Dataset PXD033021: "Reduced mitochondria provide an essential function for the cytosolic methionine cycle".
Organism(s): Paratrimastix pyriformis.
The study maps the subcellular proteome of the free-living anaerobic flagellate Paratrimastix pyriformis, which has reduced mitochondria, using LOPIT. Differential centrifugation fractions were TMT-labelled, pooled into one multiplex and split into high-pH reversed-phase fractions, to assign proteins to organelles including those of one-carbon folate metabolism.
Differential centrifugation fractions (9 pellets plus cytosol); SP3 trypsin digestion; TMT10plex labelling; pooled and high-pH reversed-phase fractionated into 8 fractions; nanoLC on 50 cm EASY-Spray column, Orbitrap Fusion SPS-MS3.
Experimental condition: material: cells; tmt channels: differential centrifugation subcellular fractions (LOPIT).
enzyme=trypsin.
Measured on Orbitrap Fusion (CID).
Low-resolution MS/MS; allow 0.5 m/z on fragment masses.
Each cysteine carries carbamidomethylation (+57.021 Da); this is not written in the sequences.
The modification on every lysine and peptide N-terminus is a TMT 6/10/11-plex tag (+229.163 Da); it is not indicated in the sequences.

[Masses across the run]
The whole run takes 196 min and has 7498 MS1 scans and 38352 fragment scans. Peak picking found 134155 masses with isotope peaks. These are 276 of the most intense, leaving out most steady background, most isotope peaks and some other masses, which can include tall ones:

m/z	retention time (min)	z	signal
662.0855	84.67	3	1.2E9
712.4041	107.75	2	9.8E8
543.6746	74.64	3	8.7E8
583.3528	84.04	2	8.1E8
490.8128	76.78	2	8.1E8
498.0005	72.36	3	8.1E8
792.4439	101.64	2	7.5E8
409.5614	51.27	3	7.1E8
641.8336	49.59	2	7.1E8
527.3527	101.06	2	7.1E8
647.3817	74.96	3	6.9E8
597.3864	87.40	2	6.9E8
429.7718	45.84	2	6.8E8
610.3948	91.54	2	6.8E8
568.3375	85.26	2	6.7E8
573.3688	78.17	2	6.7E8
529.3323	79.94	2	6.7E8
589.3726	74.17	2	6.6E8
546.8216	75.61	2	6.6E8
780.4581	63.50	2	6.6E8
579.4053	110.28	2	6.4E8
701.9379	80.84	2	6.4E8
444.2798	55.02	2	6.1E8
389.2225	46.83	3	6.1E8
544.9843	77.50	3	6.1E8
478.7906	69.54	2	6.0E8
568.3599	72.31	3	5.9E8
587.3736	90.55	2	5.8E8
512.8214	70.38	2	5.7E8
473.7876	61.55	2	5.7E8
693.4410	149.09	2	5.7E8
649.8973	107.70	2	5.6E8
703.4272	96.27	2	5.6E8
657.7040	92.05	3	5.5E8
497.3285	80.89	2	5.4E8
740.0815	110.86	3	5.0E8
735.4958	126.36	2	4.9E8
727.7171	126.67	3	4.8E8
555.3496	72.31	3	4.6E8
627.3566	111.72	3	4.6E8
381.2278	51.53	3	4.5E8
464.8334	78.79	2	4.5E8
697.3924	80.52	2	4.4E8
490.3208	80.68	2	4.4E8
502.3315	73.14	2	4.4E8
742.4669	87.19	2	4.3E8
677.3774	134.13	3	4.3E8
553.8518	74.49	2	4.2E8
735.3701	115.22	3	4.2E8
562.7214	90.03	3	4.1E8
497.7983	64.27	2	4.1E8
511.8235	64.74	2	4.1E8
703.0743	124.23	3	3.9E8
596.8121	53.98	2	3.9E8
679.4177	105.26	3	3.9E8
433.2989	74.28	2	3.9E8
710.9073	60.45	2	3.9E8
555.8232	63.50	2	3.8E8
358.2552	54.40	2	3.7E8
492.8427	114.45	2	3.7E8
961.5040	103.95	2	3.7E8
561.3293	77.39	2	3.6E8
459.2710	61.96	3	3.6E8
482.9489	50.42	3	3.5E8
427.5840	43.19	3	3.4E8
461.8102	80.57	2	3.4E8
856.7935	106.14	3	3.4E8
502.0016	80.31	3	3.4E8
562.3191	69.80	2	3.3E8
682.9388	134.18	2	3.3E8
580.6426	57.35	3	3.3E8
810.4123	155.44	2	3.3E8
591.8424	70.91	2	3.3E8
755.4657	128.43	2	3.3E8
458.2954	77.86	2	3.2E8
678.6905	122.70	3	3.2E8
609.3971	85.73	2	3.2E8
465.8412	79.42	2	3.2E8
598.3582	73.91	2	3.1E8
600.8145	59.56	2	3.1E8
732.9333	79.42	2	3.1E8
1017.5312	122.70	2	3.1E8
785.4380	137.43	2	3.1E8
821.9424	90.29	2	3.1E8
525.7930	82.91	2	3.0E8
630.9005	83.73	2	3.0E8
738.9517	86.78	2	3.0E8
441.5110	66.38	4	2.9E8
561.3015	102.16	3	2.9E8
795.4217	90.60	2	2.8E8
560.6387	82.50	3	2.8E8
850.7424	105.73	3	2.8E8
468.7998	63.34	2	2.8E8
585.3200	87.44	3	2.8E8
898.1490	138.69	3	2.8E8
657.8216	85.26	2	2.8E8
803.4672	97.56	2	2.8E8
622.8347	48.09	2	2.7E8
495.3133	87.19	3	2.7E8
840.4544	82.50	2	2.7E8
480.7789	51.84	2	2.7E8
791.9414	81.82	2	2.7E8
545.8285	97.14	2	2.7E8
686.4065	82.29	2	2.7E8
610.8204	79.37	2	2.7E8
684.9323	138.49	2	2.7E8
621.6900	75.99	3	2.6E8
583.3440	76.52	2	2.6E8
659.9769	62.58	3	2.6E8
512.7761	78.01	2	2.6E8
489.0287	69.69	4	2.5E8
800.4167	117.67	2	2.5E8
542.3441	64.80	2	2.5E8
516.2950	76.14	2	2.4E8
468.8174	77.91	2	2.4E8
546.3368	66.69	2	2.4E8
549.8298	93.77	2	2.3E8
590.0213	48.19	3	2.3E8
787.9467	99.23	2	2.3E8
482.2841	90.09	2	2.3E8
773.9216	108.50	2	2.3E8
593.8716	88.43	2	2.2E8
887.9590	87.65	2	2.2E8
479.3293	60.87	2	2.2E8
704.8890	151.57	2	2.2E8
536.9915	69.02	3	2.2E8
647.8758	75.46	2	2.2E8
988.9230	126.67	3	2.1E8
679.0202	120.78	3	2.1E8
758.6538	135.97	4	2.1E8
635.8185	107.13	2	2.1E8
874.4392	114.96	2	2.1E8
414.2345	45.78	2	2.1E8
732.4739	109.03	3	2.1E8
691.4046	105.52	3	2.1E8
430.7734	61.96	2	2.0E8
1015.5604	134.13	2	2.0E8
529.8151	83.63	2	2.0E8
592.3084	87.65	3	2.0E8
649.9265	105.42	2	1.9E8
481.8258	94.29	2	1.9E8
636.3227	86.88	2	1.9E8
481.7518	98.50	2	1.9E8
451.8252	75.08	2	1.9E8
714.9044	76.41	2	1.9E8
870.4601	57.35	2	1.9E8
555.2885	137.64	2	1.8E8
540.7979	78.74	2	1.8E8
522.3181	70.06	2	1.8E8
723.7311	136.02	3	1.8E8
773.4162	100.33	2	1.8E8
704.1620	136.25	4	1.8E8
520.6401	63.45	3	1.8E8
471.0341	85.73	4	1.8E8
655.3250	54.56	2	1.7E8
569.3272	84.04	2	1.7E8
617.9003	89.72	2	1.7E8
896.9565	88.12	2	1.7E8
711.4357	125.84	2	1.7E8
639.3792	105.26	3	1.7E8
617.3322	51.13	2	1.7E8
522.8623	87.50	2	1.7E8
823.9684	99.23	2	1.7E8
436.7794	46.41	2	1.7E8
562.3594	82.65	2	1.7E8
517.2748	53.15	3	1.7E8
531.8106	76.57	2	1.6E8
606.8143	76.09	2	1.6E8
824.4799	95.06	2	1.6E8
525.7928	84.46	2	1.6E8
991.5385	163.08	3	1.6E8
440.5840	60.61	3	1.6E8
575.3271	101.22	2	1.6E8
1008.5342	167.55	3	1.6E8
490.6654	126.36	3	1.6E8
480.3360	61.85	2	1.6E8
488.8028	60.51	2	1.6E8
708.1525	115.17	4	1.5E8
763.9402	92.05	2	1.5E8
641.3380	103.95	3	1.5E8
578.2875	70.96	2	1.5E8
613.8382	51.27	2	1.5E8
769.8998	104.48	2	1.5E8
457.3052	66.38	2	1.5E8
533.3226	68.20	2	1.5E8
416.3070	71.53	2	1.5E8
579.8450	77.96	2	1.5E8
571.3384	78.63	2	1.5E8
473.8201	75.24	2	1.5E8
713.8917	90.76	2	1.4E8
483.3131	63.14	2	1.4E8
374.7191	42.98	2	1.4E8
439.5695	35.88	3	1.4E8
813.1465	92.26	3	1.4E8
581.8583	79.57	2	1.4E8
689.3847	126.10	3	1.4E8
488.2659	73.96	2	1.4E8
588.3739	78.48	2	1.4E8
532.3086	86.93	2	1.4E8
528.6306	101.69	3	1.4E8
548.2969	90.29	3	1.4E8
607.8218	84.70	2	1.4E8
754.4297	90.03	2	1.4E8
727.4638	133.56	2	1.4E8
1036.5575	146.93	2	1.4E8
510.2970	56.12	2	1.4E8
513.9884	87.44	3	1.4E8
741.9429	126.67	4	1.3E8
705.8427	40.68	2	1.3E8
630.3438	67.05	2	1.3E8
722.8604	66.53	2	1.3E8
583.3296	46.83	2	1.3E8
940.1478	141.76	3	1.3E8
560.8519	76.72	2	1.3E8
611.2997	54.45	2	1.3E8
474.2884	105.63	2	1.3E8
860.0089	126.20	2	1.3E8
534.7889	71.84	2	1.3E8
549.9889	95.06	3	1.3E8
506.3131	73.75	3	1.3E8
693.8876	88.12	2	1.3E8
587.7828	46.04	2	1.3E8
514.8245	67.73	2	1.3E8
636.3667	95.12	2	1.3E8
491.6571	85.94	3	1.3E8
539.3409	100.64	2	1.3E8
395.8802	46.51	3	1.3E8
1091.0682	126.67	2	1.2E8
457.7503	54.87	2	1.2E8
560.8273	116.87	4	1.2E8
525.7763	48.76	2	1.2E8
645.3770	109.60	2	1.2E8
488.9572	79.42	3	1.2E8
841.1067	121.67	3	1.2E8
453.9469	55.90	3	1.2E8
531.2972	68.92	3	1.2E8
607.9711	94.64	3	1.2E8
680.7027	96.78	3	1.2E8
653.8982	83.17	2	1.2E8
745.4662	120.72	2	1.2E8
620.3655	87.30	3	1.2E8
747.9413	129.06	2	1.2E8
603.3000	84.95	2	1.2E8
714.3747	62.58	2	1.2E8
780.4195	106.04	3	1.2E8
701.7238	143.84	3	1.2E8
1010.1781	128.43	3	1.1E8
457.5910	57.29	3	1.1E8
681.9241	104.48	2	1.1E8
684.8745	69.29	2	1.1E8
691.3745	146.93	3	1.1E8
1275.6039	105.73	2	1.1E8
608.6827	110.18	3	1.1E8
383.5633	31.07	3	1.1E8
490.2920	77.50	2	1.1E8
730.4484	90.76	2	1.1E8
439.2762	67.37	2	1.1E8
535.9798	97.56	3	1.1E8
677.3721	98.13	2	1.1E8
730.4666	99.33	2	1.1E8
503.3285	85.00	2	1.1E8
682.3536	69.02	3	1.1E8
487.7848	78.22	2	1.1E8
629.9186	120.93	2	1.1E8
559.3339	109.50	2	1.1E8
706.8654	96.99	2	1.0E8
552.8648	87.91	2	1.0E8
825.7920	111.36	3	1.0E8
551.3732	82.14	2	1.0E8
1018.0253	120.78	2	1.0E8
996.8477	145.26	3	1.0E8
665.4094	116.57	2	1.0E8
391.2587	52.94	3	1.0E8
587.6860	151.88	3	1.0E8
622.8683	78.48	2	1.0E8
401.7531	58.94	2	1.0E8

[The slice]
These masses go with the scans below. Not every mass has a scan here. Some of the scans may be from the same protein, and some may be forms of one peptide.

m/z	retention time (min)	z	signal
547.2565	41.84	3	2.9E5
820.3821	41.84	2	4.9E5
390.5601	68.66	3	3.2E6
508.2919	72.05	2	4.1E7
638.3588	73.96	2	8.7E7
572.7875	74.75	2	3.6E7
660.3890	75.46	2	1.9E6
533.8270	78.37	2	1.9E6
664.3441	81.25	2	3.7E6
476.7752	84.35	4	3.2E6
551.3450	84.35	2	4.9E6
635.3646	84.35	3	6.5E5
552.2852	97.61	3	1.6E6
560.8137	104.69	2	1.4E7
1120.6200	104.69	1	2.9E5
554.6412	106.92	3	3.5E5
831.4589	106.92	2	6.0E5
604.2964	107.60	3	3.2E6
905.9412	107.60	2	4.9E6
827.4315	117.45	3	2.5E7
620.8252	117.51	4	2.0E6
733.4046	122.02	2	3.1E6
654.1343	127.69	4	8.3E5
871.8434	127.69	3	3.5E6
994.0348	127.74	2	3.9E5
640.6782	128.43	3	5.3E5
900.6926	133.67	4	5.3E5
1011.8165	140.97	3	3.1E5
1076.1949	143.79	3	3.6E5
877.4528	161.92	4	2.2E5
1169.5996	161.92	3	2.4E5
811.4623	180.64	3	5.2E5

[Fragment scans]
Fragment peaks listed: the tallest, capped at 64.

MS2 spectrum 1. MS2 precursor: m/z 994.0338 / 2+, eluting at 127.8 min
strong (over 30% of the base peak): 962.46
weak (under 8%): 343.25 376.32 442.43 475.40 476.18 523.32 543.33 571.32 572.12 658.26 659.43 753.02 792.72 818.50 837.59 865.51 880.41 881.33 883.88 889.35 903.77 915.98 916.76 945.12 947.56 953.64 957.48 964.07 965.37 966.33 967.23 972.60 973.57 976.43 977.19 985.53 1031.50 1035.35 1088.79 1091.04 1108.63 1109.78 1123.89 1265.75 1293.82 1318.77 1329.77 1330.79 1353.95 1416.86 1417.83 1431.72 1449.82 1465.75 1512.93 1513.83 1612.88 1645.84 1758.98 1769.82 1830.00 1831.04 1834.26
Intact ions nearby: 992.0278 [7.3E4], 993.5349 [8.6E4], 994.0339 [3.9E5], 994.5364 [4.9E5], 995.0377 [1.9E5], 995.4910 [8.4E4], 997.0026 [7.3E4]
Assigned peaks: [(376.32, "y1+ +K"), (475.40, "y2+ +V"), (1329.77, "y9+"), (343.25, "b1+ +L"), (442.43, "b2+ +V"), (571.32, "b3+ +Q[+0.9840]"), (658.26, "b4+ +S"), (1512.93, "b11+"), (659.43, "b4+ isotope")]
Assignment: LVQ[+0.9840]SPNSFFM[+15.9949]DVK 0.55; else anything else 0.45
Protein: 40S ribosomal protein S27 (PAPYR_833, A0ABQ8UUK6), if the peptide is right

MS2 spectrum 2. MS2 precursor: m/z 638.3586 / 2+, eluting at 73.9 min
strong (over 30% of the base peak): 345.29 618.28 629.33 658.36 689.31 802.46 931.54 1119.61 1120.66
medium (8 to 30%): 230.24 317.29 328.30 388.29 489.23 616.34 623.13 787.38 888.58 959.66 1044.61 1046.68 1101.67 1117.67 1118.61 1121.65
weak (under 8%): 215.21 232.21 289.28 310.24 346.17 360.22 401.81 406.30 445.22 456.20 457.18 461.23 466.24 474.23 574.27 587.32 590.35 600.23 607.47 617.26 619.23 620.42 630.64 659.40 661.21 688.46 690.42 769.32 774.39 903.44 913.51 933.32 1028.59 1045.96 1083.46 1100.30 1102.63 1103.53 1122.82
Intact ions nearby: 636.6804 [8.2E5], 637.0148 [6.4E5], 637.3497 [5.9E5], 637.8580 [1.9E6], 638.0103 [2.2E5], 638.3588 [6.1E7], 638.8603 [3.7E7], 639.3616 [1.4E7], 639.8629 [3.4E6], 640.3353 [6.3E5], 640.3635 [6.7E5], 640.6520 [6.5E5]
Assigned peaks: [(232.21, "y2+ +GR"), (345.29, "y3+ +L"), (474.23, "y4+ +E"), (587.32, "y5+ +I"), (658.36, "y6+ +A"), (787.38, "y7+ +E"), (888.58, "y8+ +T"), (959.66, "y9+ +A"), (317.29, "b1+ +S"), (388.29, "b2+ +A"), (489.23, "b3+ +T"), (618.28, "b4+ +E"), (689.31, "b5+ +A"), (802.46, "b6+ +I"), (931.54, "b7+ +E"), (1044.61, "b8+ +L"), (1101.67, "b9+ +G"), (215.21, "y2-NH3+"), (328.30, "y3-NH3+"), (457.18, "y4-NH3+"), (769.32, "y7-H2O+"), (600.23, "b4-H2O+"), (913.51, "b7-H2O+"), (289.28, "a1+"), (360.22, "a2+"), (461.23, "a3+"), (590.35, "a4+"), (903.44, "a7+"), (629.33, "p-H2O++"), (619.23, "b4+ isotope"), (659.40, "y6+ isotope"), (690.42, "b5+ isotope"), (1102.63, "b9+ isotope")]
Assignment: SATEAIELGR 0.99
Protein: phosphoglycerate mutase (2,3-diphosphoglycerate-independent) (iPGM, A0SNX3)

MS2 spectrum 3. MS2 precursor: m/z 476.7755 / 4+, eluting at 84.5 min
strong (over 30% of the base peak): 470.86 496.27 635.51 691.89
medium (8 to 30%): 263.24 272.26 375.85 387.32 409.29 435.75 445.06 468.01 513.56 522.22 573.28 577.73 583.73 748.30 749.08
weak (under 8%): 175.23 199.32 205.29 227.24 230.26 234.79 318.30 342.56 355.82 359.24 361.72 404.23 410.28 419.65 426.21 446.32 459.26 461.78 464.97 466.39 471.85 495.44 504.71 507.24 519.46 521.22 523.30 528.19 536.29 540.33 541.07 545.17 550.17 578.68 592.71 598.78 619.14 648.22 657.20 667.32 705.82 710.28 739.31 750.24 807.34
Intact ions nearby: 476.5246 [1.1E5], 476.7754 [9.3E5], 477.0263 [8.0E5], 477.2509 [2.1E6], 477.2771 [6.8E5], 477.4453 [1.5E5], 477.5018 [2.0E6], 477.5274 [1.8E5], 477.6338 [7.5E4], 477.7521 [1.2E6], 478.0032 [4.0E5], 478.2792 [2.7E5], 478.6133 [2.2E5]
Assigned peaks: [(175.23, "y1+ +R"), (272.26, "y2+ +P"), (409.29, "y3+ +H"), (522.22, "y4+ +L"), (318.30, "y5++ +L"), (375.85, "y6++ +D"), (521.22, "b2+ +YQ"), (513.56, "b4++ +FK"), (691.89, "b7++ +EDL"), (577.73, "b10+++ or b5++"), (635.51, "y5+ or b6++"), (748.30, "b8++ or y10-NH3++"), (410.28, "y3+ isotope")]
Assignment: YQFKEDLLHPR 0.99
Protein: 40S ribosomal protein S27 (PAPYR_833, A0ABQ8UUK6)

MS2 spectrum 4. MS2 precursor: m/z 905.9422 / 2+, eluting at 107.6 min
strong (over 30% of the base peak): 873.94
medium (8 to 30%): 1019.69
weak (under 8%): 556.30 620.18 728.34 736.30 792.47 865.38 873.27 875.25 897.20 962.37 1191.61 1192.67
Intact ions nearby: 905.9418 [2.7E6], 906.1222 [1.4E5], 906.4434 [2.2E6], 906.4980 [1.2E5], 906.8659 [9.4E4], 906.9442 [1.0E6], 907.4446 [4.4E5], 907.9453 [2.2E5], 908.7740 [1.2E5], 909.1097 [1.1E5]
Assigned peaks: [(736.30, "y5+"), (1019.69, "y8+ +AVI"), (1191.61, "y10+ +GD"), (620.18, "b3+ +M[+15.9949]QD"), (792.47, "b5+ +GD"), (962.37, "b7+ +AV"), (897.20, "p-H2O++"), (1192.67, "y10+ isotope")]
Assignment: M[+15.9949]QDGDAVINWNFR 0.90
Protein: phosphoglycerate mutase (2,3-diphosphoglycerate-independent) (iPGM, A0SNX3)

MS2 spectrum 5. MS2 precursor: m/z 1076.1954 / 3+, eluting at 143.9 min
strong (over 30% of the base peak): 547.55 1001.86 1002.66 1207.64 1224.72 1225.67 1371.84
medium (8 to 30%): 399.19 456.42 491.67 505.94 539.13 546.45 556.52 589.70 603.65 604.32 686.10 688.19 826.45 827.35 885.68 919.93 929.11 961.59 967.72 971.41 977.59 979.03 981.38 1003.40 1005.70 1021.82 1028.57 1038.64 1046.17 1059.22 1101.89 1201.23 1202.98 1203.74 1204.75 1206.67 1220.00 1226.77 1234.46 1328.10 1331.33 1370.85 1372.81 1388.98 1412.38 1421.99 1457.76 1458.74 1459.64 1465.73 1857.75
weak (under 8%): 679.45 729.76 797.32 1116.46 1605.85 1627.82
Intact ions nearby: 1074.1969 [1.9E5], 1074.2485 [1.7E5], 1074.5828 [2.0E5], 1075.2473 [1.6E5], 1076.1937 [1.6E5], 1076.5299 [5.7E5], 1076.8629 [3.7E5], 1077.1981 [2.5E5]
Assigned peaks: [(826.45, "y8+"), (1370.85, "y13+"), (686.10, "y13++"), (1457.76, "y14+ +S"), (729.76, "y14++"), (1001.86, "y18++"), (797.32, "b5+"), (399.19, "b5++"), (456.42, "b6++ +N"), (505.94, "b7++ +V"), (1224.72, "b9+ +TI"), (885.68, "b13++"), (929.11, "b14++ +S"), (977.59, "b15++ +P"), (1201.23, "b19++"), (1328.10, "b22++ +GPV"), (547.55, "b8-H2O++"), (1207.64, "b9-NH3+"), (1605.85, "b12-NH3+"), (919.93, "b14-H2O++"), (556.52, "b8++ or y5-NH3+"), (1206.67, "b9-H2O+ or y22-H2O++"), (1458.74, "y14+ isotope")]
Assignment: GDHEENVTIPDWFSPASCEGPVSVLVR 0.90
Protein: Uncharacterized protein (PAPYR_1154, A0ABQ8US92)

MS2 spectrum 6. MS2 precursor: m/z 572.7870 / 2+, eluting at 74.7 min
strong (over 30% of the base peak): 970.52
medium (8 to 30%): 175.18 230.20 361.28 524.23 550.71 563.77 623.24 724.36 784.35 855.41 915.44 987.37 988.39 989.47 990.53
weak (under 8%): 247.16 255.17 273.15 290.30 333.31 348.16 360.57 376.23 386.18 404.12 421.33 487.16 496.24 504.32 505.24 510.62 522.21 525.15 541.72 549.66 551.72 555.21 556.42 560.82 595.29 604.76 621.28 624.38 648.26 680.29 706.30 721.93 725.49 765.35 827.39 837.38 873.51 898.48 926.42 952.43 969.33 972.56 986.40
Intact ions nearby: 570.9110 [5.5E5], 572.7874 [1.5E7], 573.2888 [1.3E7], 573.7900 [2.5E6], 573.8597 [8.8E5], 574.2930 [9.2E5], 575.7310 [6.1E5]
Assigned peaks: [(175.18, "y1+ +R"), (421.33, "y3+ +MD"), (522.21, "y4+ +T"), (621.28, "y5+ +V"), (784.35, "y6+ +Y"), (361.28, "b1+ +M"), (524.23, "b2+ +Y"), (623.24, "b3+ +V"), (724.36, "b4+ +T"), (855.41, "b5+ +M"), (970.52, "b6+ +D"), (273.15, "y2-NH3+"), (404.12, "y3-NH3+"), (505.24, "y4-NH3+"), (706.30, "b4-H2O+"), (837.38, "b5-H2O+"), (333.31, "a1+"), (496.24, "a2+"), (595.29, "a3+"), (563.77, "p-H2O++"), (525.15, "b2+ isotope"), (624.38, "b3+ isotope"), (725.49, "b4+ isotope")]
Assignment: MYVTMDR 0.99
Protein: phosphoglycerate mutase (2,3-diphosphoglycerate-independent) (iPGM, A0SNX3)

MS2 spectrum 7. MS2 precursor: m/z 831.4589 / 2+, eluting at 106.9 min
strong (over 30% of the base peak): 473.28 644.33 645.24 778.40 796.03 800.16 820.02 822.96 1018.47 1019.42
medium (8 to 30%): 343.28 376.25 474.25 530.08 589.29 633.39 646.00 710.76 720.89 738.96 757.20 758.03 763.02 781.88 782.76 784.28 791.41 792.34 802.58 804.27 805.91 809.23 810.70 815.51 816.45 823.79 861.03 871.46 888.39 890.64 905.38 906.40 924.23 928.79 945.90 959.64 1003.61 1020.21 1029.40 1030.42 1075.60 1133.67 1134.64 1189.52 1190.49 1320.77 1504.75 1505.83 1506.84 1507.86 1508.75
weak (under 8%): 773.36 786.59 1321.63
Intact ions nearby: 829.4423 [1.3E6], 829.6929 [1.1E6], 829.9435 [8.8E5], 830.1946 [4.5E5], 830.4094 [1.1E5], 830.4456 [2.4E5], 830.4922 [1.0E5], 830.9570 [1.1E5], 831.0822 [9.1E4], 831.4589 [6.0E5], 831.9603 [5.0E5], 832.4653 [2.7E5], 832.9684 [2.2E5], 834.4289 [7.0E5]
Assigned peaks: [(376.25, "y1+ +K"), (473.28, "y2+ +P"), (633.39, "y3+ +C"), (791.41, "y5+ +GT"), (905.38, "y6+ +N"), (1018.47, "y7+ +I"), (1133.67, "y8+ +D"), (343.28, "b1+ +L"), (644.33, "b3+ +WD"), (871.46, "b5+ +IN"), (1029.40, "b7+ +GT"), (1189.52, "b8+ +C"), (773.36, "y5-H2O+"), (888.39, "y6-NH3+"), (474.25, "y2+ isotope"), (645.24, "b3+ isotope"), (906.40, "y6+ isotope")]
Assignment: LWDINGTCPK 0.99
Protein: WDR5-like beta-propeller domain-containing protein (PAPYR_7783, A0ABQ8UG56)

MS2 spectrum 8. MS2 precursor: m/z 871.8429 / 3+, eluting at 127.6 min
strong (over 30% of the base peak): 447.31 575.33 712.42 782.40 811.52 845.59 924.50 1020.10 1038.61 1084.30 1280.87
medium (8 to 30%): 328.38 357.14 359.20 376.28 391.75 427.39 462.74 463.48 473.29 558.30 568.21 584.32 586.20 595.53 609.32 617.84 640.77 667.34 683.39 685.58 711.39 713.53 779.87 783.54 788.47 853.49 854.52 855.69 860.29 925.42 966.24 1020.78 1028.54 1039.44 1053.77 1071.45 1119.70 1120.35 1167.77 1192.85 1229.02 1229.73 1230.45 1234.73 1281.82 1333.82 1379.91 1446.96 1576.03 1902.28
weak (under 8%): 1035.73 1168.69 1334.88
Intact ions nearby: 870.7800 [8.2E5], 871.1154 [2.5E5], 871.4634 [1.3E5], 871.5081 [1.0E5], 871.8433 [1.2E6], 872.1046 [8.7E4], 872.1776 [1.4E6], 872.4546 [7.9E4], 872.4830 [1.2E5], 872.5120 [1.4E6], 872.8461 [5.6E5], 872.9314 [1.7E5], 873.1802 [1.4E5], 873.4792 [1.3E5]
Assigned peaks: [(376.28, "y1+ +K"), (447.31, "y2+ +A"), (575.33, "y3+ +Q"), (712.42, "y4+ +H"), (811.52, "y5+ +V"), (1053.77, "y7+ +EL"), (1167.77, "y8+ +N"), (584.32, "y8++"), (1280.87, "y9+ +I"), (1379.91, "y10+ +V"), (1576.03, "y12+ +PV"), (788.47, "y12++"), (966.24, "y16++"), (1071.45, "y18++ +PI"), (359.20, "b1+ +E"), (473.29, "b2+ +N"), (683.39, "b4+ +PI"), (782.40, "b5+ +V"), (391.75, "b5++"), (853.49, "b6+ +A"), (427.39, "b6++"), (1038.61, "b8+ +AN"), (1234.73, "b10+ +PV"), (617.84, "b10++"), (1333.82, "b11+ +V"), (667.34, "b11++"), (1446.96, "b12+ +I"), (1020.10, "b17++"), (1084.30, "b18++ +Q"), (1035.73, "y7-H2O+"), (462.74, "y6++ or b7++"), (845.59, "b14++ or y13++"), (924.50, "b7+ or y6+"), (713.53, "y4+ isotope"), (783.54, "b5+ isotope"), (854.52, "b6+ isotope"), (1039.44, "b8+ isotope"), (1168.69, "y8+ isotope"), (1281.82, "y9+ isotope"), (1334.88, "b11+ isotope")]
Assignment: ENPIVAANPVVINELVHQAK 0.99
Protein: phosphoglycerate mutase (2,3-diphosphoglycerate-independent) (iPGM, A0SNX3)

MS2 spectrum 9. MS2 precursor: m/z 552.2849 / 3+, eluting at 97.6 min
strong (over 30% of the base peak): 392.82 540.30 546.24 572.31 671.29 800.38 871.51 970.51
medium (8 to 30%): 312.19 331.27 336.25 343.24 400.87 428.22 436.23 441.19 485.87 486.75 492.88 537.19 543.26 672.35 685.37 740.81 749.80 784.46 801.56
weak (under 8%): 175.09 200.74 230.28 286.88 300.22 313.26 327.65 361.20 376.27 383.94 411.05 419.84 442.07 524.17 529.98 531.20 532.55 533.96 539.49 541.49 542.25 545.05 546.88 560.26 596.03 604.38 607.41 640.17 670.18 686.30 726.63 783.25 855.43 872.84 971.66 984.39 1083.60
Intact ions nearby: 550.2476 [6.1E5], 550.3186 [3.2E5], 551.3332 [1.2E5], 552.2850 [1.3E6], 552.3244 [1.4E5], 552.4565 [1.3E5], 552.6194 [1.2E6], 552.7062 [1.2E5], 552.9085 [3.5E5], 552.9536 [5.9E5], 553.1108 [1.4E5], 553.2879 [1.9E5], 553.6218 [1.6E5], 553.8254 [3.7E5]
Assigned peaks: [(175.09, "y1+ +R"), (312.19, "y2+ +H"), (441.19, "y3+ +E"), (572.31, "y4+ +M"), (685.37, "y5+ +L"), (343.24, "y5++"), (800.38, "y6+ +D"), (400.87, "y6++"), (871.51, "y7+ +A"), (436.23, "y7++"), (492.88, "y8++ +L"), (331.27, "b1+ +T"), (543.26, "b3+ +PD"), (671.29, "b4+ +Q"), (336.25, "b4++"), (784.46, "b5+ +L"), (392.82, "b5++"), (855.43, "b6+ +A"), (970.51, "b7+ +D"), (485.87, "b7++"), (1083.60, "b8+ +L"), (740.81, "b11++ +MEH"), (428.22, "b2+ or b6++"), (546.24, "p-H2O+++"), (442.07, "y3+ isotope"), (686.30, "y5+ isotope"), (801.56, "y6+ isotope"), (971.66, "b7+ isotope")]
Assignment: TPDQLADLMEHR 0.99
Protein: Ion-transporting P-type ATPase (PAPYR_935, A0ABQ8UT67)

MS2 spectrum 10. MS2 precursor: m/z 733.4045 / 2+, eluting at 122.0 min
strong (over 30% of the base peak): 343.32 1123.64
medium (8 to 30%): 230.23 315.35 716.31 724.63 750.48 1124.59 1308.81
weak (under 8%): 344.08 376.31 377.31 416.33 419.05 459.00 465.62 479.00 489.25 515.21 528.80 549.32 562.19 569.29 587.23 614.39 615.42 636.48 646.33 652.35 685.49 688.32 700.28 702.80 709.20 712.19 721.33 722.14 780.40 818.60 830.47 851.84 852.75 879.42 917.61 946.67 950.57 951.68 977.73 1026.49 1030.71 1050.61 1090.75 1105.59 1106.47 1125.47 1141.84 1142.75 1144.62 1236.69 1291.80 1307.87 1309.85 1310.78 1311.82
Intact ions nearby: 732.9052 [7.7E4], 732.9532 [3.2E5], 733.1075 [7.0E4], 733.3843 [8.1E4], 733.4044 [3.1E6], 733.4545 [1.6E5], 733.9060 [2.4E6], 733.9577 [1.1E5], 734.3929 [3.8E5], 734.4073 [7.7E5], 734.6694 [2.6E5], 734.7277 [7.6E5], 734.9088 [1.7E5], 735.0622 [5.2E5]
Assigned peaks: [(636.48, "y5+"), (750.48, "y6+ +N"), (879.42, "y7+ +E"), (1026.49, "y8+ +F"), (1123.64, "y9+ +P"), (343.32, "b1+ +L"), (716.31, "b4+ +PFE"), (830.47, "b5+ +N"), (917.61, "b6+ +S"), (1030.71, "b7+ +L"), (1144.62, "b8+ +N"), (1291.80, "b9+ +F"), (1106.47, "y9-NH3+"), (315.35, "a1+"), (724.63, "p-H2O++"), (1124.59, "y9+ isotope")]
Assignment: LPFENSLNFR 0.99
Protein: Uncharacterized protein (PAPYR_1154, A0ABQ8US92)

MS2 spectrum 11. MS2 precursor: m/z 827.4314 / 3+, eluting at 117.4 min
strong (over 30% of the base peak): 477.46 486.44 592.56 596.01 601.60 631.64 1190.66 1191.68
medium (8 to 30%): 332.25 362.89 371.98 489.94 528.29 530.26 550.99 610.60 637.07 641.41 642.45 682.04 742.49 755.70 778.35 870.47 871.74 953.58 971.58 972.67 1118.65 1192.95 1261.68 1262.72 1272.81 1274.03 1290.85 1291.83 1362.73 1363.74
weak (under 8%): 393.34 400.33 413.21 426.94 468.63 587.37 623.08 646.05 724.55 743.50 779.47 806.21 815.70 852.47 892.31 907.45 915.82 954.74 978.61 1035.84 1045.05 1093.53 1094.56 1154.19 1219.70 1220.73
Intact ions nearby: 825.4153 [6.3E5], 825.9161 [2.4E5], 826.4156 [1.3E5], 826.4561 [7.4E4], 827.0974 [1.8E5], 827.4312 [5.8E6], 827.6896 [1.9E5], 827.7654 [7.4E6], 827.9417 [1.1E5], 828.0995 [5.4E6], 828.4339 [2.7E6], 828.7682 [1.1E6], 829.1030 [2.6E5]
Assigned peaks: [(393.34, "y3+ +FAR"), (530.26, "y4+ +H"), (778.35, "y6+ +FT"), (907.45, "y7+ +E"), (978.61, "y8+ +A"), (489.94, "y8++"), (1093.53, "y9+ +D"), (1190.66, "y10+ +P"), (596.01, "y10++"), (1261.68, "y11+ +A"), (631.64, "y11++"), (1362.73, "y12+ +T"), (682.04, "y12++"), (755.70, "y13++ +F"), (806.21, "y14++ +T"), (400.33, "b2+ +AV"), (528.29, "b3+ +Q"), (641.41, "b4+ +I"), (742.49, "b5+ +T"), (371.98, "b5++"), (870.47, "b6+ +Q"), (971.58, "b7+ +T"), (486.44, "b7++"), (1118.65, "b8+ +F"), (1219.70, "b9+ +T"), (610.60, "b9++"), (1290.85, "b10+ +A"), (724.55, "b5-H2O+"), (953.58, "b7-H2O+"), (1272.81, "b10-H2O+"), (637.07, "b10-H2O++"), (642.45, "b4+ isotope"), (743.50, "b5+ isotope"), (779.47, "y6+ isotope"), (954.74, "b7-H2O+ isotope"), (972.67, "b7+ isotope"), (1191.68, "y10+ isotope"), (1220.73, "b9+ isotope"), (1262.72, "y11+ isotope"), (1291.83, "b10+ isotope"), (1363.74, "y12+ isotope")]
Assignment: AVQITQTFTAPDAEFTHFAR 0.99
Protein: phosphoglycerate mutase (2,3-diphosphoglycerate-independent) (iPGM, A0SNX3)

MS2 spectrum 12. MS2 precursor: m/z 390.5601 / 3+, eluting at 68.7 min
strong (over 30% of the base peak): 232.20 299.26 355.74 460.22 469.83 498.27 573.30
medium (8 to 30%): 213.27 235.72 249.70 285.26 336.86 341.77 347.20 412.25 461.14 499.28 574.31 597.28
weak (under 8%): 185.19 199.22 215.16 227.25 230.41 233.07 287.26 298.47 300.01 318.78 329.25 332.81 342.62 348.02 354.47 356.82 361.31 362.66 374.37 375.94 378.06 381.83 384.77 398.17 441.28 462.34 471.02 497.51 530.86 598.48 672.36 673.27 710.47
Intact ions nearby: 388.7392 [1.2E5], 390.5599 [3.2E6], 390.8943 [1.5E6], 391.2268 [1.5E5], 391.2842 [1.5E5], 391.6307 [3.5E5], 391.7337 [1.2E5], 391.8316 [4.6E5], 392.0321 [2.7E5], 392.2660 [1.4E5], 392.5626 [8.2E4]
Assigned peaks: [(232.20, "y2+ +GR"), (347.20, "y3+ +D"), (460.22, "y4+ +L"), (573.30, "y5+ +L"), (287.26, "y5++"), (672.36, "y6+ +V"), (336.86, "y6++"), (361.31, "b1+ +M"), (249.70, "b2++ +H"), (597.28, "b3+ +V"), (299.26, "b3++"), (710.47, "b4+ +L"), (355.74, "b4++"), (412.25, "b5++ +L"), (469.83, "b6++ +D"), (498.27, "b2+ or b7++"), (461.14, "y4+ isotope"), (574.31, "y5+ isotope"), (598.48, "b3+ isotope"), (673.27, "y6+ isotope")]
Assignment: MHVLLDGR 0.99
Protein: phosphoglycerate mutase (2,3-diphosphoglycerate-independent) (iPGM, A0SNX3)

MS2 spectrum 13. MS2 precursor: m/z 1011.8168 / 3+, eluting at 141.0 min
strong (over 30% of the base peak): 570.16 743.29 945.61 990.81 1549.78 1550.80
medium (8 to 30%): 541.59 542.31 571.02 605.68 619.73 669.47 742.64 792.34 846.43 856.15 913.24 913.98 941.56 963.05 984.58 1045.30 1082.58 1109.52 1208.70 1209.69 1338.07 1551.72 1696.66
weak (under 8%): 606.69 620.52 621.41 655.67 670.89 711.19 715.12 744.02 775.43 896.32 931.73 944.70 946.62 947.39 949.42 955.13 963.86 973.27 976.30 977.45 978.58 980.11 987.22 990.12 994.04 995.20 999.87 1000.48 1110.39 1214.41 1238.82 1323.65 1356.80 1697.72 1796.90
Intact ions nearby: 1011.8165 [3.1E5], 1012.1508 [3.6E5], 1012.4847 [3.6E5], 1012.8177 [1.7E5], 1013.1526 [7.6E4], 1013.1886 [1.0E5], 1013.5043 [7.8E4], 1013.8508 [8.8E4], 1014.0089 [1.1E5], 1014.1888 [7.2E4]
Assigned peaks: [(542.31, "y4+"), (792.34, "y6+ +YS"), (1109.52, "y9+ +TSE"), (1208.70, "y10+ +V"), (1323.65, "y11+ +D"), (1549.78, "y13+ +PE"), (1696.66, "y14+ +M[+15.9949]"), (1045.30, "y18++"), (846.43, "b5+"), (945.61, "b6+ +V"), (1082.58, "b7+ +H"), (570.16, "b8++ +G"), (1238.82, "b9+ +V"), (619.73, "b9++"), (669.47, "b10++ +V"), (743.29, "b11++ +M[+15.9949]"), (856.15, "b13++ +PE"), (913.24, "b14++ +D"), (963.05, "b15++ +V"), (1356.80, "b22++"), (946.62, "b6+ isotope"), (1110.39, "y9+ isotope"), (1209.69, "y10+ isotope"), (1550.80, "y13+ isotope"), (1697.72, "y14+ isotope")]
Assignment: GWELMVHGVVM[+15.9949]PEDVTSEYSGYFR 0.99
Protein: phosphoglycerate mutase (2,3-diphosphoglycerate-independent) (iPGM, A0SNX3)

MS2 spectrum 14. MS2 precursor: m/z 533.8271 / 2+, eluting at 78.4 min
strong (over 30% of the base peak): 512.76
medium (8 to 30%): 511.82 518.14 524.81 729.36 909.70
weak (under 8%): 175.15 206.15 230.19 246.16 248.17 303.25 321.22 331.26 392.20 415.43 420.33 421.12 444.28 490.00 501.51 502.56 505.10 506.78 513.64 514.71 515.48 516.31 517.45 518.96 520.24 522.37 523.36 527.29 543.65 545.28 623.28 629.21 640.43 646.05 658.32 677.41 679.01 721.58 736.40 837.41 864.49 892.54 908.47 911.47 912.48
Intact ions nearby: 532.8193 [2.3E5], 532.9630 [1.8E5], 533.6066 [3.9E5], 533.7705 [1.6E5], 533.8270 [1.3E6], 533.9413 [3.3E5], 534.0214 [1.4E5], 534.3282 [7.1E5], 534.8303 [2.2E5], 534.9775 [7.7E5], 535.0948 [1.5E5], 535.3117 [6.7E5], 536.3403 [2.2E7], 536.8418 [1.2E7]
Assigned peaks: [(175.15, "y1+ +R"), (623.28, "y5+"), (736.40, "y6+ +L"), (331.26, "b1+ +T"), (545.28, "b3+ +LT"), (658.32, "b4+ +I"), (729.36, "b5+ +A"), (892.54, "b6+ +Y"), (321.22, "y2-NH3+"), (524.81, "p-H2O++")]
Assignment: TLTIAYR 0.99
Protein: Ion-transporting P-type ATPase (PAPYR_935, A0ABQ8UT67)

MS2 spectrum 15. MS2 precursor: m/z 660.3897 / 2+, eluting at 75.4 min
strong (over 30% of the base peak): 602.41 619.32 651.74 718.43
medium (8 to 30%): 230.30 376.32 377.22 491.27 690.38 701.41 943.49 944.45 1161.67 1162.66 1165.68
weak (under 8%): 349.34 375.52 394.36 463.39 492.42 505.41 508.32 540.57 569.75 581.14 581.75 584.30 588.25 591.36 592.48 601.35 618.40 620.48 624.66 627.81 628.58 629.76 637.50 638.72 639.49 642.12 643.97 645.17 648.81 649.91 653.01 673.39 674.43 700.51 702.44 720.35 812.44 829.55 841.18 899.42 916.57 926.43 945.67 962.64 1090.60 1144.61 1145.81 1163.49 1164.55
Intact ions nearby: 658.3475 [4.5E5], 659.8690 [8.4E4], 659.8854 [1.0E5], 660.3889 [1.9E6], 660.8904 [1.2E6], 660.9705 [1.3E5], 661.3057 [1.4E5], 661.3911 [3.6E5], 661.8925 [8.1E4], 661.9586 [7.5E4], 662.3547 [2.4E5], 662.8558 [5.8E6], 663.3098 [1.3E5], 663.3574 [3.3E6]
Assigned peaks: [(376.32, "y1+ +K"), (505.41, "y2+ +E"), (602.41, "y3+ +P"), (701.41, "y4+ +V"), (829.55, "y5+ +Q"), (943.49, "y6+ +N"), (377.22, "b1+ +F"), (491.27, "b2+ +N"), (619.32, "b3+ +Q"), (718.43, "b4+ +V"), (944.45, "b6+ +PE"), (584.30, "y3-H2O+"), (812.44, "y5-NH3+"), (601.35, "b3-H2O+"), (349.34, "a1+"), (591.36, "a3+"), (690.38, "a4+"), (651.74, "p-H2O++"), (492.42, "b2+ isotope"), (620.48, "b3+ isotope"), (702.44, "y4+ isotope")]
Assignment: FNQVPEK 0.99
Protein: Ion-transporting P-type ATPase (PAPYR_935, A0ABQ8UT67)

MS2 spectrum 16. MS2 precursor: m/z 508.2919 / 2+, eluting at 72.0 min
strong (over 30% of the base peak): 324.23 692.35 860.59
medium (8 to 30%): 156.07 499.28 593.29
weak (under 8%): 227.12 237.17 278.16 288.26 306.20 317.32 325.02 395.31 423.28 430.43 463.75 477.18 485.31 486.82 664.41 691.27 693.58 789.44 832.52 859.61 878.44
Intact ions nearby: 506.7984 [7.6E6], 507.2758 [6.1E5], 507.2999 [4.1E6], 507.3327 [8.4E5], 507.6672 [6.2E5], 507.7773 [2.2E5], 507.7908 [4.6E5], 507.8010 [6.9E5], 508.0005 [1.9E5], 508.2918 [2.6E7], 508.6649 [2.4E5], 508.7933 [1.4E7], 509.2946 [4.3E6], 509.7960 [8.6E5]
Assigned peaks: [(156.07, "y1+ +H"), (227.12, "y2+ +A"), (324.23, "y3+ +P"), (423.28, "y4+ +V"), (317.32, "b1+ +S"), (430.43, "b2+ +L"), (593.29, "b3+ +Y"), (692.35, "b4+ +V"), (789.44, "b5+ +P"), (860.59, "b6+ +A"), (306.20, "y3-H2O+"), (664.41, "a4+"), (832.52, "a6+"), (499.28, "p-H2O++")]
Assignment: SLYVPAH 0.99
Protein: phosphoglycerate mutase (2,3-diphosphoglycerate-independent) (iPGM, A0SNX3)

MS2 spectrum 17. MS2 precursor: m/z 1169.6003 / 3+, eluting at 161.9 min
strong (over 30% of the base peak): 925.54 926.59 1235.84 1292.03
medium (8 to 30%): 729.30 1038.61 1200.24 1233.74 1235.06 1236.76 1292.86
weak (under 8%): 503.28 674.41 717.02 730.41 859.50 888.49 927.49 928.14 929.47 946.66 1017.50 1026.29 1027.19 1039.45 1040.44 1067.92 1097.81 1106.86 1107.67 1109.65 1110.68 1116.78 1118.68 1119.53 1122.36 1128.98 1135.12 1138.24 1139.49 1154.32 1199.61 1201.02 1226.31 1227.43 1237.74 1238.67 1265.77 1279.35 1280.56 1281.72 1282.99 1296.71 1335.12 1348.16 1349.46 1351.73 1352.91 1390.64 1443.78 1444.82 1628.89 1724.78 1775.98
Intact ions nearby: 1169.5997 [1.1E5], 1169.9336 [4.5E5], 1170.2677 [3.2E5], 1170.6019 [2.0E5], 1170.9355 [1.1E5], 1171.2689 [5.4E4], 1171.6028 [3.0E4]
Assigned peaks: [(503.28, "y5+"), (729.30, "y7+ +PE"), (925.54, "y9+ +PV"), (1038.61, "y10+ +I"), (1109.65, "y11+ +A"), (674.41, "b4+"), (859.50, "b6+ +NA"), (946.66, "b7+ +S"), (1017.50, "b8+ +A"), (1118.68, "b9+ +T"), (1233.74, "b10+ +D"), (1443.78, "b12+ +PL"), (1628.89, "b14+ +GQ"), (1775.98, "b15+ +F"), (888.49, "b15++"), (1199.61, "b20++"), (1235.06, "b21++ +A"), (1292.03, "b22++ +I"), (929.47, "b7-NH3+"), (730.41, "y7+ isotope"), (926.59, "y9+ isotope"), (1039.45, "y10+ isotope"), (1110.68, "y11+ isotope"), (1119.53, "b9+ isotope"), (1444.82, "b12+ isotope")]
Assignment: APYINASATDPLGQFCLYDAAIPVPEGATVR 0.90
Protein: Uncharacterized protein (PAPYR_1154, A0ABQ8US92)

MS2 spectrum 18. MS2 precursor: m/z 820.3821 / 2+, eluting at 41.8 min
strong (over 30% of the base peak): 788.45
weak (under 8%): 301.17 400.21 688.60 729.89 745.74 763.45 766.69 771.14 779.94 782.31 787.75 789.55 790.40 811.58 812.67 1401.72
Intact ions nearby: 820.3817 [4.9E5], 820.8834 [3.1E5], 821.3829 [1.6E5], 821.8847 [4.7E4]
Assigned peaks: [(301.17, "b1+ +A"), (400.21, "b2+ +V"), (788.45, "y6-NH3+"), (811.58, "p-H2O++"), (789.55, "y6-NH3+ isotope")]
Assignment: AVQCM[+15.9949]NQCVER 0.90
Protein: phosphoglycerate mutase (2,3-diphosphoglycerate-independent) (iPGM, A0SNX3)

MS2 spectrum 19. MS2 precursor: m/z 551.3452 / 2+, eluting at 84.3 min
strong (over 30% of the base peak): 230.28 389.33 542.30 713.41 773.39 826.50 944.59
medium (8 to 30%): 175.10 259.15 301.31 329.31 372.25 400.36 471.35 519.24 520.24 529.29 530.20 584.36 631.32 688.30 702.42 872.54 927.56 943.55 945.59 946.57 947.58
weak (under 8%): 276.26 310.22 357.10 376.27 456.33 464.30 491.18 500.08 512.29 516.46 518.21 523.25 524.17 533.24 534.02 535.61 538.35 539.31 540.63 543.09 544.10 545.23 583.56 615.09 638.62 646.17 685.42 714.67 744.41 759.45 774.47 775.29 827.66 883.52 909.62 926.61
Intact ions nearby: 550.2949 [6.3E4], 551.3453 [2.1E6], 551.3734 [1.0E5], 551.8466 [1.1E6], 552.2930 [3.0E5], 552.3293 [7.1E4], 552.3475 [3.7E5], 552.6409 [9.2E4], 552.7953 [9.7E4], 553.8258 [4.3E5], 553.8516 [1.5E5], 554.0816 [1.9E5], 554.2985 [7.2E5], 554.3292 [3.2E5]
Assigned peaks: [(175.10, "y1+ +R"), (276.26, "y2+ +T"), (389.33, "y3+ +L"), (518.21, "y4+ +E"), (631.32, "y5+ +I"), (702.42, "y6+ +A"), (773.39, "y7+ +A"), (329.31, "b1+ +V"), (400.36, "b2+ +A"), (471.35, "b3+ +A"), (584.36, "b4+ +I"), (713.41, "b5+ +E"), (826.50, "b6+ +L"), (927.56, "b7+ +T"), (259.15, "y2-NH3+"), (909.62, "b7-H2O+"), (301.31, "a1+"), (372.25, "a2+ or y3-NH3+"), (542.30, "p-H2O++"), (774.47, "y7+ isotope"), (827.66, "b6+ isotope")]
Assignment: VAAIELTR 0.99
Protein: Uncharacterized protein (PAPYR_1154, A0ABQ8US92)

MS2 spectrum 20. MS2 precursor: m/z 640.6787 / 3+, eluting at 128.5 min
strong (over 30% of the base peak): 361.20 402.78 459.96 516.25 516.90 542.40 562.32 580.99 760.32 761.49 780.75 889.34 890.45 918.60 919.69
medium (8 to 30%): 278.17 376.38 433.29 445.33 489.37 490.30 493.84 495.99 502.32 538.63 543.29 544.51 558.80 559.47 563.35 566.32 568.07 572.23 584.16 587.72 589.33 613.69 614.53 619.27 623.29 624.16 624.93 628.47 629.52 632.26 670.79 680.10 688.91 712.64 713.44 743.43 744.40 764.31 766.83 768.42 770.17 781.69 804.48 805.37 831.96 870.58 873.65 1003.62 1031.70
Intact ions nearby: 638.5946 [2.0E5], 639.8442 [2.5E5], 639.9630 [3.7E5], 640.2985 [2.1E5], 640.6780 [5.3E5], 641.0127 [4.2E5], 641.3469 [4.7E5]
Assigned peaks: [(361.20, "y2+ +WR"), (589.33, "y4+ +N[+0.9840]L"), (760.32, "y6+ +NG"), (889.34, "y7+ +E"), (445.33, "y7++"), (558.80, "y9++ +NI"), (542.40, "b3+ +VVN"), (804.48, "b5+ +VY"), (918.60, "b6+ +N"), (1031.70, "b7+ +I"), (516.25, "b7++"), (580.99, "b8++ +E"), (780.75, "b12++"), (873.65, "b13++ +W"), (543.29, "b3+ isotope"), (761.49, "y6+ isotope"), (919.69, "b6+ isotope")]
Assignment: VVNVYNIENGN[+0.9840]LWR 0.40; else VVNVYNIEN[+0.9840]GNLWR 0.25; else anything else 0.35
These differ only in where the modification sits.
Protein: WDR5-like beta-propeller domain-containing protein (PAPYR_7783, A0ABQ8UG56), if the peptide is right

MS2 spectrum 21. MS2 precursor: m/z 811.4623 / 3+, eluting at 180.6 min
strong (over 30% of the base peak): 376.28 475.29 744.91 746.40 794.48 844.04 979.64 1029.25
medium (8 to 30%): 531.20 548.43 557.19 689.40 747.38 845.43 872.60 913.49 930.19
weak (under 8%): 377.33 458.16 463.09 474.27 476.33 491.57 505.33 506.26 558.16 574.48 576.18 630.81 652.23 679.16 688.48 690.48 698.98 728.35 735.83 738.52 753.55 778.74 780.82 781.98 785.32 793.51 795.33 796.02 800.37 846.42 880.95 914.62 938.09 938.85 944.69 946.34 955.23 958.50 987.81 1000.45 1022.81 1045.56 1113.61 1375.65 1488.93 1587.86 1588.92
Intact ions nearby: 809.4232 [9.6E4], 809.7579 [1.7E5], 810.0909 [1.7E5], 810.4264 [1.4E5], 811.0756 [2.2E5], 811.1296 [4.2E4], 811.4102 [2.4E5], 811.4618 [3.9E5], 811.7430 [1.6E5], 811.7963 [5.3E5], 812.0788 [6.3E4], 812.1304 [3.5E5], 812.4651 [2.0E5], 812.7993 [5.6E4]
Assigned peaks: [(376.28, "y1+ +K"), (475.29, "y2+ +V"), (574.48, "y3+ +V"), (689.40, "y4+ +D"), (746.40, "y5+ +G"), (845.43, "y6+ +V"), (944.69, "y7+ +V"), (531.20, "b3+ +DGE"), (800.37, "b6+ +PAT"), (913.49, "b7+ +I"), (1000.45, "b8+ +S"), (1113.61, "b9+ +I"), (557.19, "b9++"), (630.81, "b10++ +F"), (1375.65, "b11+ +D"), (688.48, "b11++"), (744.91, "b12++ +L"), (1587.86, "b13+ +V"), (794.48, "b13++"), (844.04, "b14++ +V"), (872.60, "b15++ +G"), (930.19, "b16++ +D"), (979.64, "b17++ +V"), (1029.25, "b18++ +V"), (728.35, "y5-H2O+"), (548.43, "b9-H2O++"), (735.83, "b12-H2O++"), (377.33, "y1+ isotope"), (476.33, "y2+ isotope"), (690.48, "y4+ isotope"), (747.38, "y5+ isotope"), (846.42, "y6+ isotope"), (914.62, "b7+ isotope"), (1588.92, "b13+ isotope")]
Assignment: DGEPATISIFDLVVGDVVK 0.99
Protein: Ion-transporting P-type ATPase (PAPYR_935, A0ABQ8UT67)

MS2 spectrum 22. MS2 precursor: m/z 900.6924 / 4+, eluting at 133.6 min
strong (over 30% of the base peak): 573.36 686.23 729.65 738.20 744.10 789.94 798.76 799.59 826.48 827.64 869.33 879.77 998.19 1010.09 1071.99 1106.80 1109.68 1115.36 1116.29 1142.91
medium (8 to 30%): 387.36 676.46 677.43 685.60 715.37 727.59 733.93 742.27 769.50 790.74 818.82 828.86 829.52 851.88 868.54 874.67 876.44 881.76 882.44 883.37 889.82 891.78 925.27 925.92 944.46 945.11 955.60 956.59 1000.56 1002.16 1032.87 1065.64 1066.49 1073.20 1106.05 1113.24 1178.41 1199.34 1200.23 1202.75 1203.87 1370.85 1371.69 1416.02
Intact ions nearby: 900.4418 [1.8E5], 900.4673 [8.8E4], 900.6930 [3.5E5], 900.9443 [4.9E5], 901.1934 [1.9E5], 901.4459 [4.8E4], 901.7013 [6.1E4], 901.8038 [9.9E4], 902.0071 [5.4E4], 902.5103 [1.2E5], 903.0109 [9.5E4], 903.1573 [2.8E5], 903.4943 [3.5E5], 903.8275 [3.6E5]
Assigned peaks: [(387.36, "y3+ +LVR"), (573.36, "y5+ +SV"), (769.50, "y7+ +PV"), (826.48, "y8+ +G"), (955.60, "y9+ +E"), (1202.75, "y11+ +SC"), (1370.85, "y13+ +PA"), (729.65, "y14++ +S"), (1002.16, "y18++"), (742.27, "b11++"), (798.76, "b12++ +I"), (998.19, "b15++ +PDW"), (1071.99, "b16++ +F"), (1115.36, "b17++ +S"), (1199.34, "b19++ +PA"), (925.27, "b22+++ +SCE"), (1106.05, "b17-H2O++"), (944.46, "y17-H2O++ or b23+++"), (956.59, "y9+ isotope")]
Assignment: TDRGDHEENVTIPDWFSPASCEGPVSVLVR via the M+1 peak 0.90
Protein: Uncharacterized protein (PAPYR_1154, A0ABQ8US92)

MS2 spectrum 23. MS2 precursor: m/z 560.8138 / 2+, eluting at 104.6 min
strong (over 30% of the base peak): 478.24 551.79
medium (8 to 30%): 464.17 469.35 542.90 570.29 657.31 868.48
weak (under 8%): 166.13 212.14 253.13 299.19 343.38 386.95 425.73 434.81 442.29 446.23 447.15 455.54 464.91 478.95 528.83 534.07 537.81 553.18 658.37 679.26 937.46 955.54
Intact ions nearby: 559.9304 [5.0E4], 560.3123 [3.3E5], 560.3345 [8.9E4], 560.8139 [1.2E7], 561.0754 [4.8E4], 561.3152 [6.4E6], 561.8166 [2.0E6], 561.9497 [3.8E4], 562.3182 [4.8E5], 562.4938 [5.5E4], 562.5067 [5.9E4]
Assigned peaks: [(166.13, "y1+ +F"), (253.13, "y2+ +S"), (464.17, "y4+ +PN"), (679.26, "y6+ +QS"), (442.29, "b2+ +LV"), (570.29, "b3+ +Q"), (657.31, "b4+ +S"), (868.48, "b6+ +PN"), (955.54, "b7+ +S"), (446.23, "y4-H2O+"), (447.15, "y4-NH3+"), (534.07, "y5-NH3+"), (937.46, "b7-H2O+"), (551.79, "p-H2O++"), (658.37, "b4+ isotope")]
Assignment: LVQSPNSF 0.99
Protein: 40S ribosomal protein S27 (PAPYR_833, A0ABQ8UUK6)

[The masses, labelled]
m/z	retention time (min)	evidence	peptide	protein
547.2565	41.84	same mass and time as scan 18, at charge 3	AVQCM[+15.9949]NQCVER	iPGM
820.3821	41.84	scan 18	AVQCM[+15.9949]NQCVER	iPGM
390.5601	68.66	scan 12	MHVLLDGR	iPGM
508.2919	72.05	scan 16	SLYVPAH	iPGM
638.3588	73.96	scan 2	SATEAIELGR	iPGM
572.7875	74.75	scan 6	MYVTMDR	iPGM
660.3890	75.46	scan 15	FNQVPEK	Ion-transporting P-type ATPase (A0ABQ8UT67)
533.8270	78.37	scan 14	TLTIAYR	Ion-transporting P-type ATPase (A0ABQ8UT67)
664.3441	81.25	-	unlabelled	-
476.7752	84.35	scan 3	YQFKEDLLHPR	40S ribosomal protein S27 (A0ABQ8UUK6)
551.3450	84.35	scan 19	VAAIELTR	Uncharacterized protein (A0ABQ8US92)
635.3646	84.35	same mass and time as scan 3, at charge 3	YQFKEDLLHPR	40S ribosomal protein S27 (A0ABQ8UUK6)
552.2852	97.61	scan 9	TPDQLADLMEHR	Ion-transporting P-type ATPase (A0ABQ8UT67)
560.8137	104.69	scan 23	LVQSPNSF	40S ribosomal protein S27 (A0ABQ8UUK6)
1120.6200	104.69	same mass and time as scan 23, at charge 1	LVQSPNSF	40S ribosomal protein S27 (A0ABQ8UUK6)
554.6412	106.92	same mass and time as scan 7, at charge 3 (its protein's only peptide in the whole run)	LWDINGTCPK	WDR5-like beta-propeller domain-containing protein (A0ABQ8UG56) (rests on one peptide)
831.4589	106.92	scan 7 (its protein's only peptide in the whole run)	LWDINGTCPK	WDR5-like beta-propeller domain-containing protein (A0ABQ8UG56) (rests on one peptide)
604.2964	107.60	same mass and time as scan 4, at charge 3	M[+15.9949]QDGDAVINWNFR	iPGM
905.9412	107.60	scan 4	M[+15.9949]QDGDAVINWNFR	iPGM
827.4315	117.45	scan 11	AVQITQTFTAPDAEFTHFAR	iPGM
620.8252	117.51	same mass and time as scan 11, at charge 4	AVQITQTFTAPDAEFTHFAR	iPGM
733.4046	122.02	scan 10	LPFENSLNFR	Uncharacterized protein (A0ABQ8US92)
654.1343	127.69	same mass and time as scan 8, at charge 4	ENPIVAANPVVINELVHQAK	iPGM
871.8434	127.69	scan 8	ENPIVAANPVVINELVHQAK	iPGM
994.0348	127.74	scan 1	LVQ[+0.9840]SPNSFFM[+15.9949]DVK (uncertain)	40S ribosomal protein S27 (A0ABQ8UUK6), if the peptide is right
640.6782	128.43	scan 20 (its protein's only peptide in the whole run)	VVNVYNIENGN[+0.9840]LWR (only a guess)	WDR5-like beta-propeller domain-containing protein (A0ABQ8UG56), if the peptide is right (rests on one peptide)
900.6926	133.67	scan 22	TDRGDHEENVTIPDWFSPASCEGPVSVLVR via the M+1 peak	Uncharacterized protein (A0ABQ8US92)
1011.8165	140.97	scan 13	GWELMVHGVVM[+15.9949]PEDVTSEYSGYFR	iPGM
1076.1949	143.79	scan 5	GDHEENVTIPDWFSPASCEGPVSVLVR	Uncharacterized protein (A0ABQ8US92)
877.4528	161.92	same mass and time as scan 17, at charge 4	APYINASATDPLGQFCLYDAAIPVPEGATVR	Uncharacterized protein (A0ABQ8US92)
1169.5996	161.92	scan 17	APYINASATDPLGQFCLYDAAIPVPEGATVR	Uncharacterized protein (A0ABQ8US92)
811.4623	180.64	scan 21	DGEPATISIFDLVVGDVVK	Ion-transporting P-type ATPase (A0ABQ8UT67)

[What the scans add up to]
- Scans 2, 4, 6, 8, 11, 12, 13, 16 and 18: 9 peptides of phosphoglycerate mutase (2,3-diphosphoglycerate-independent) (iPGM, A0SNX3). These scans cover residues 37-56, 166-173, 210-216, 227-260, 287-299, 303-322, 459-469 and 561-567 of its 567 residues.
- Scans 3 and 23: 2 peptides of 40S ribosomal protein S27 (PAPYR_833, A0ABQ8UUK6). These scans cover residues 5-15 and 28-35 of its 87 residues. Scan 1 may belong here too.
- Scans 5, 10, 17, 19 and 22: 5 peptides of Uncharacterized protein (PAPYR_1154, A0ABQ8US92). These scans cover residues 7-16, 323-352, 356-386 and 627-634 of its 1037 residues.
- Scans 9, 14, 15 and 21: 4 peptides of Ion-transporting P-type ATPase (PAPYR_935, A0ABQ8UT67). These scans cover residues 55-66, 69-75, 212-230 and 609-615 of its 1281 residues.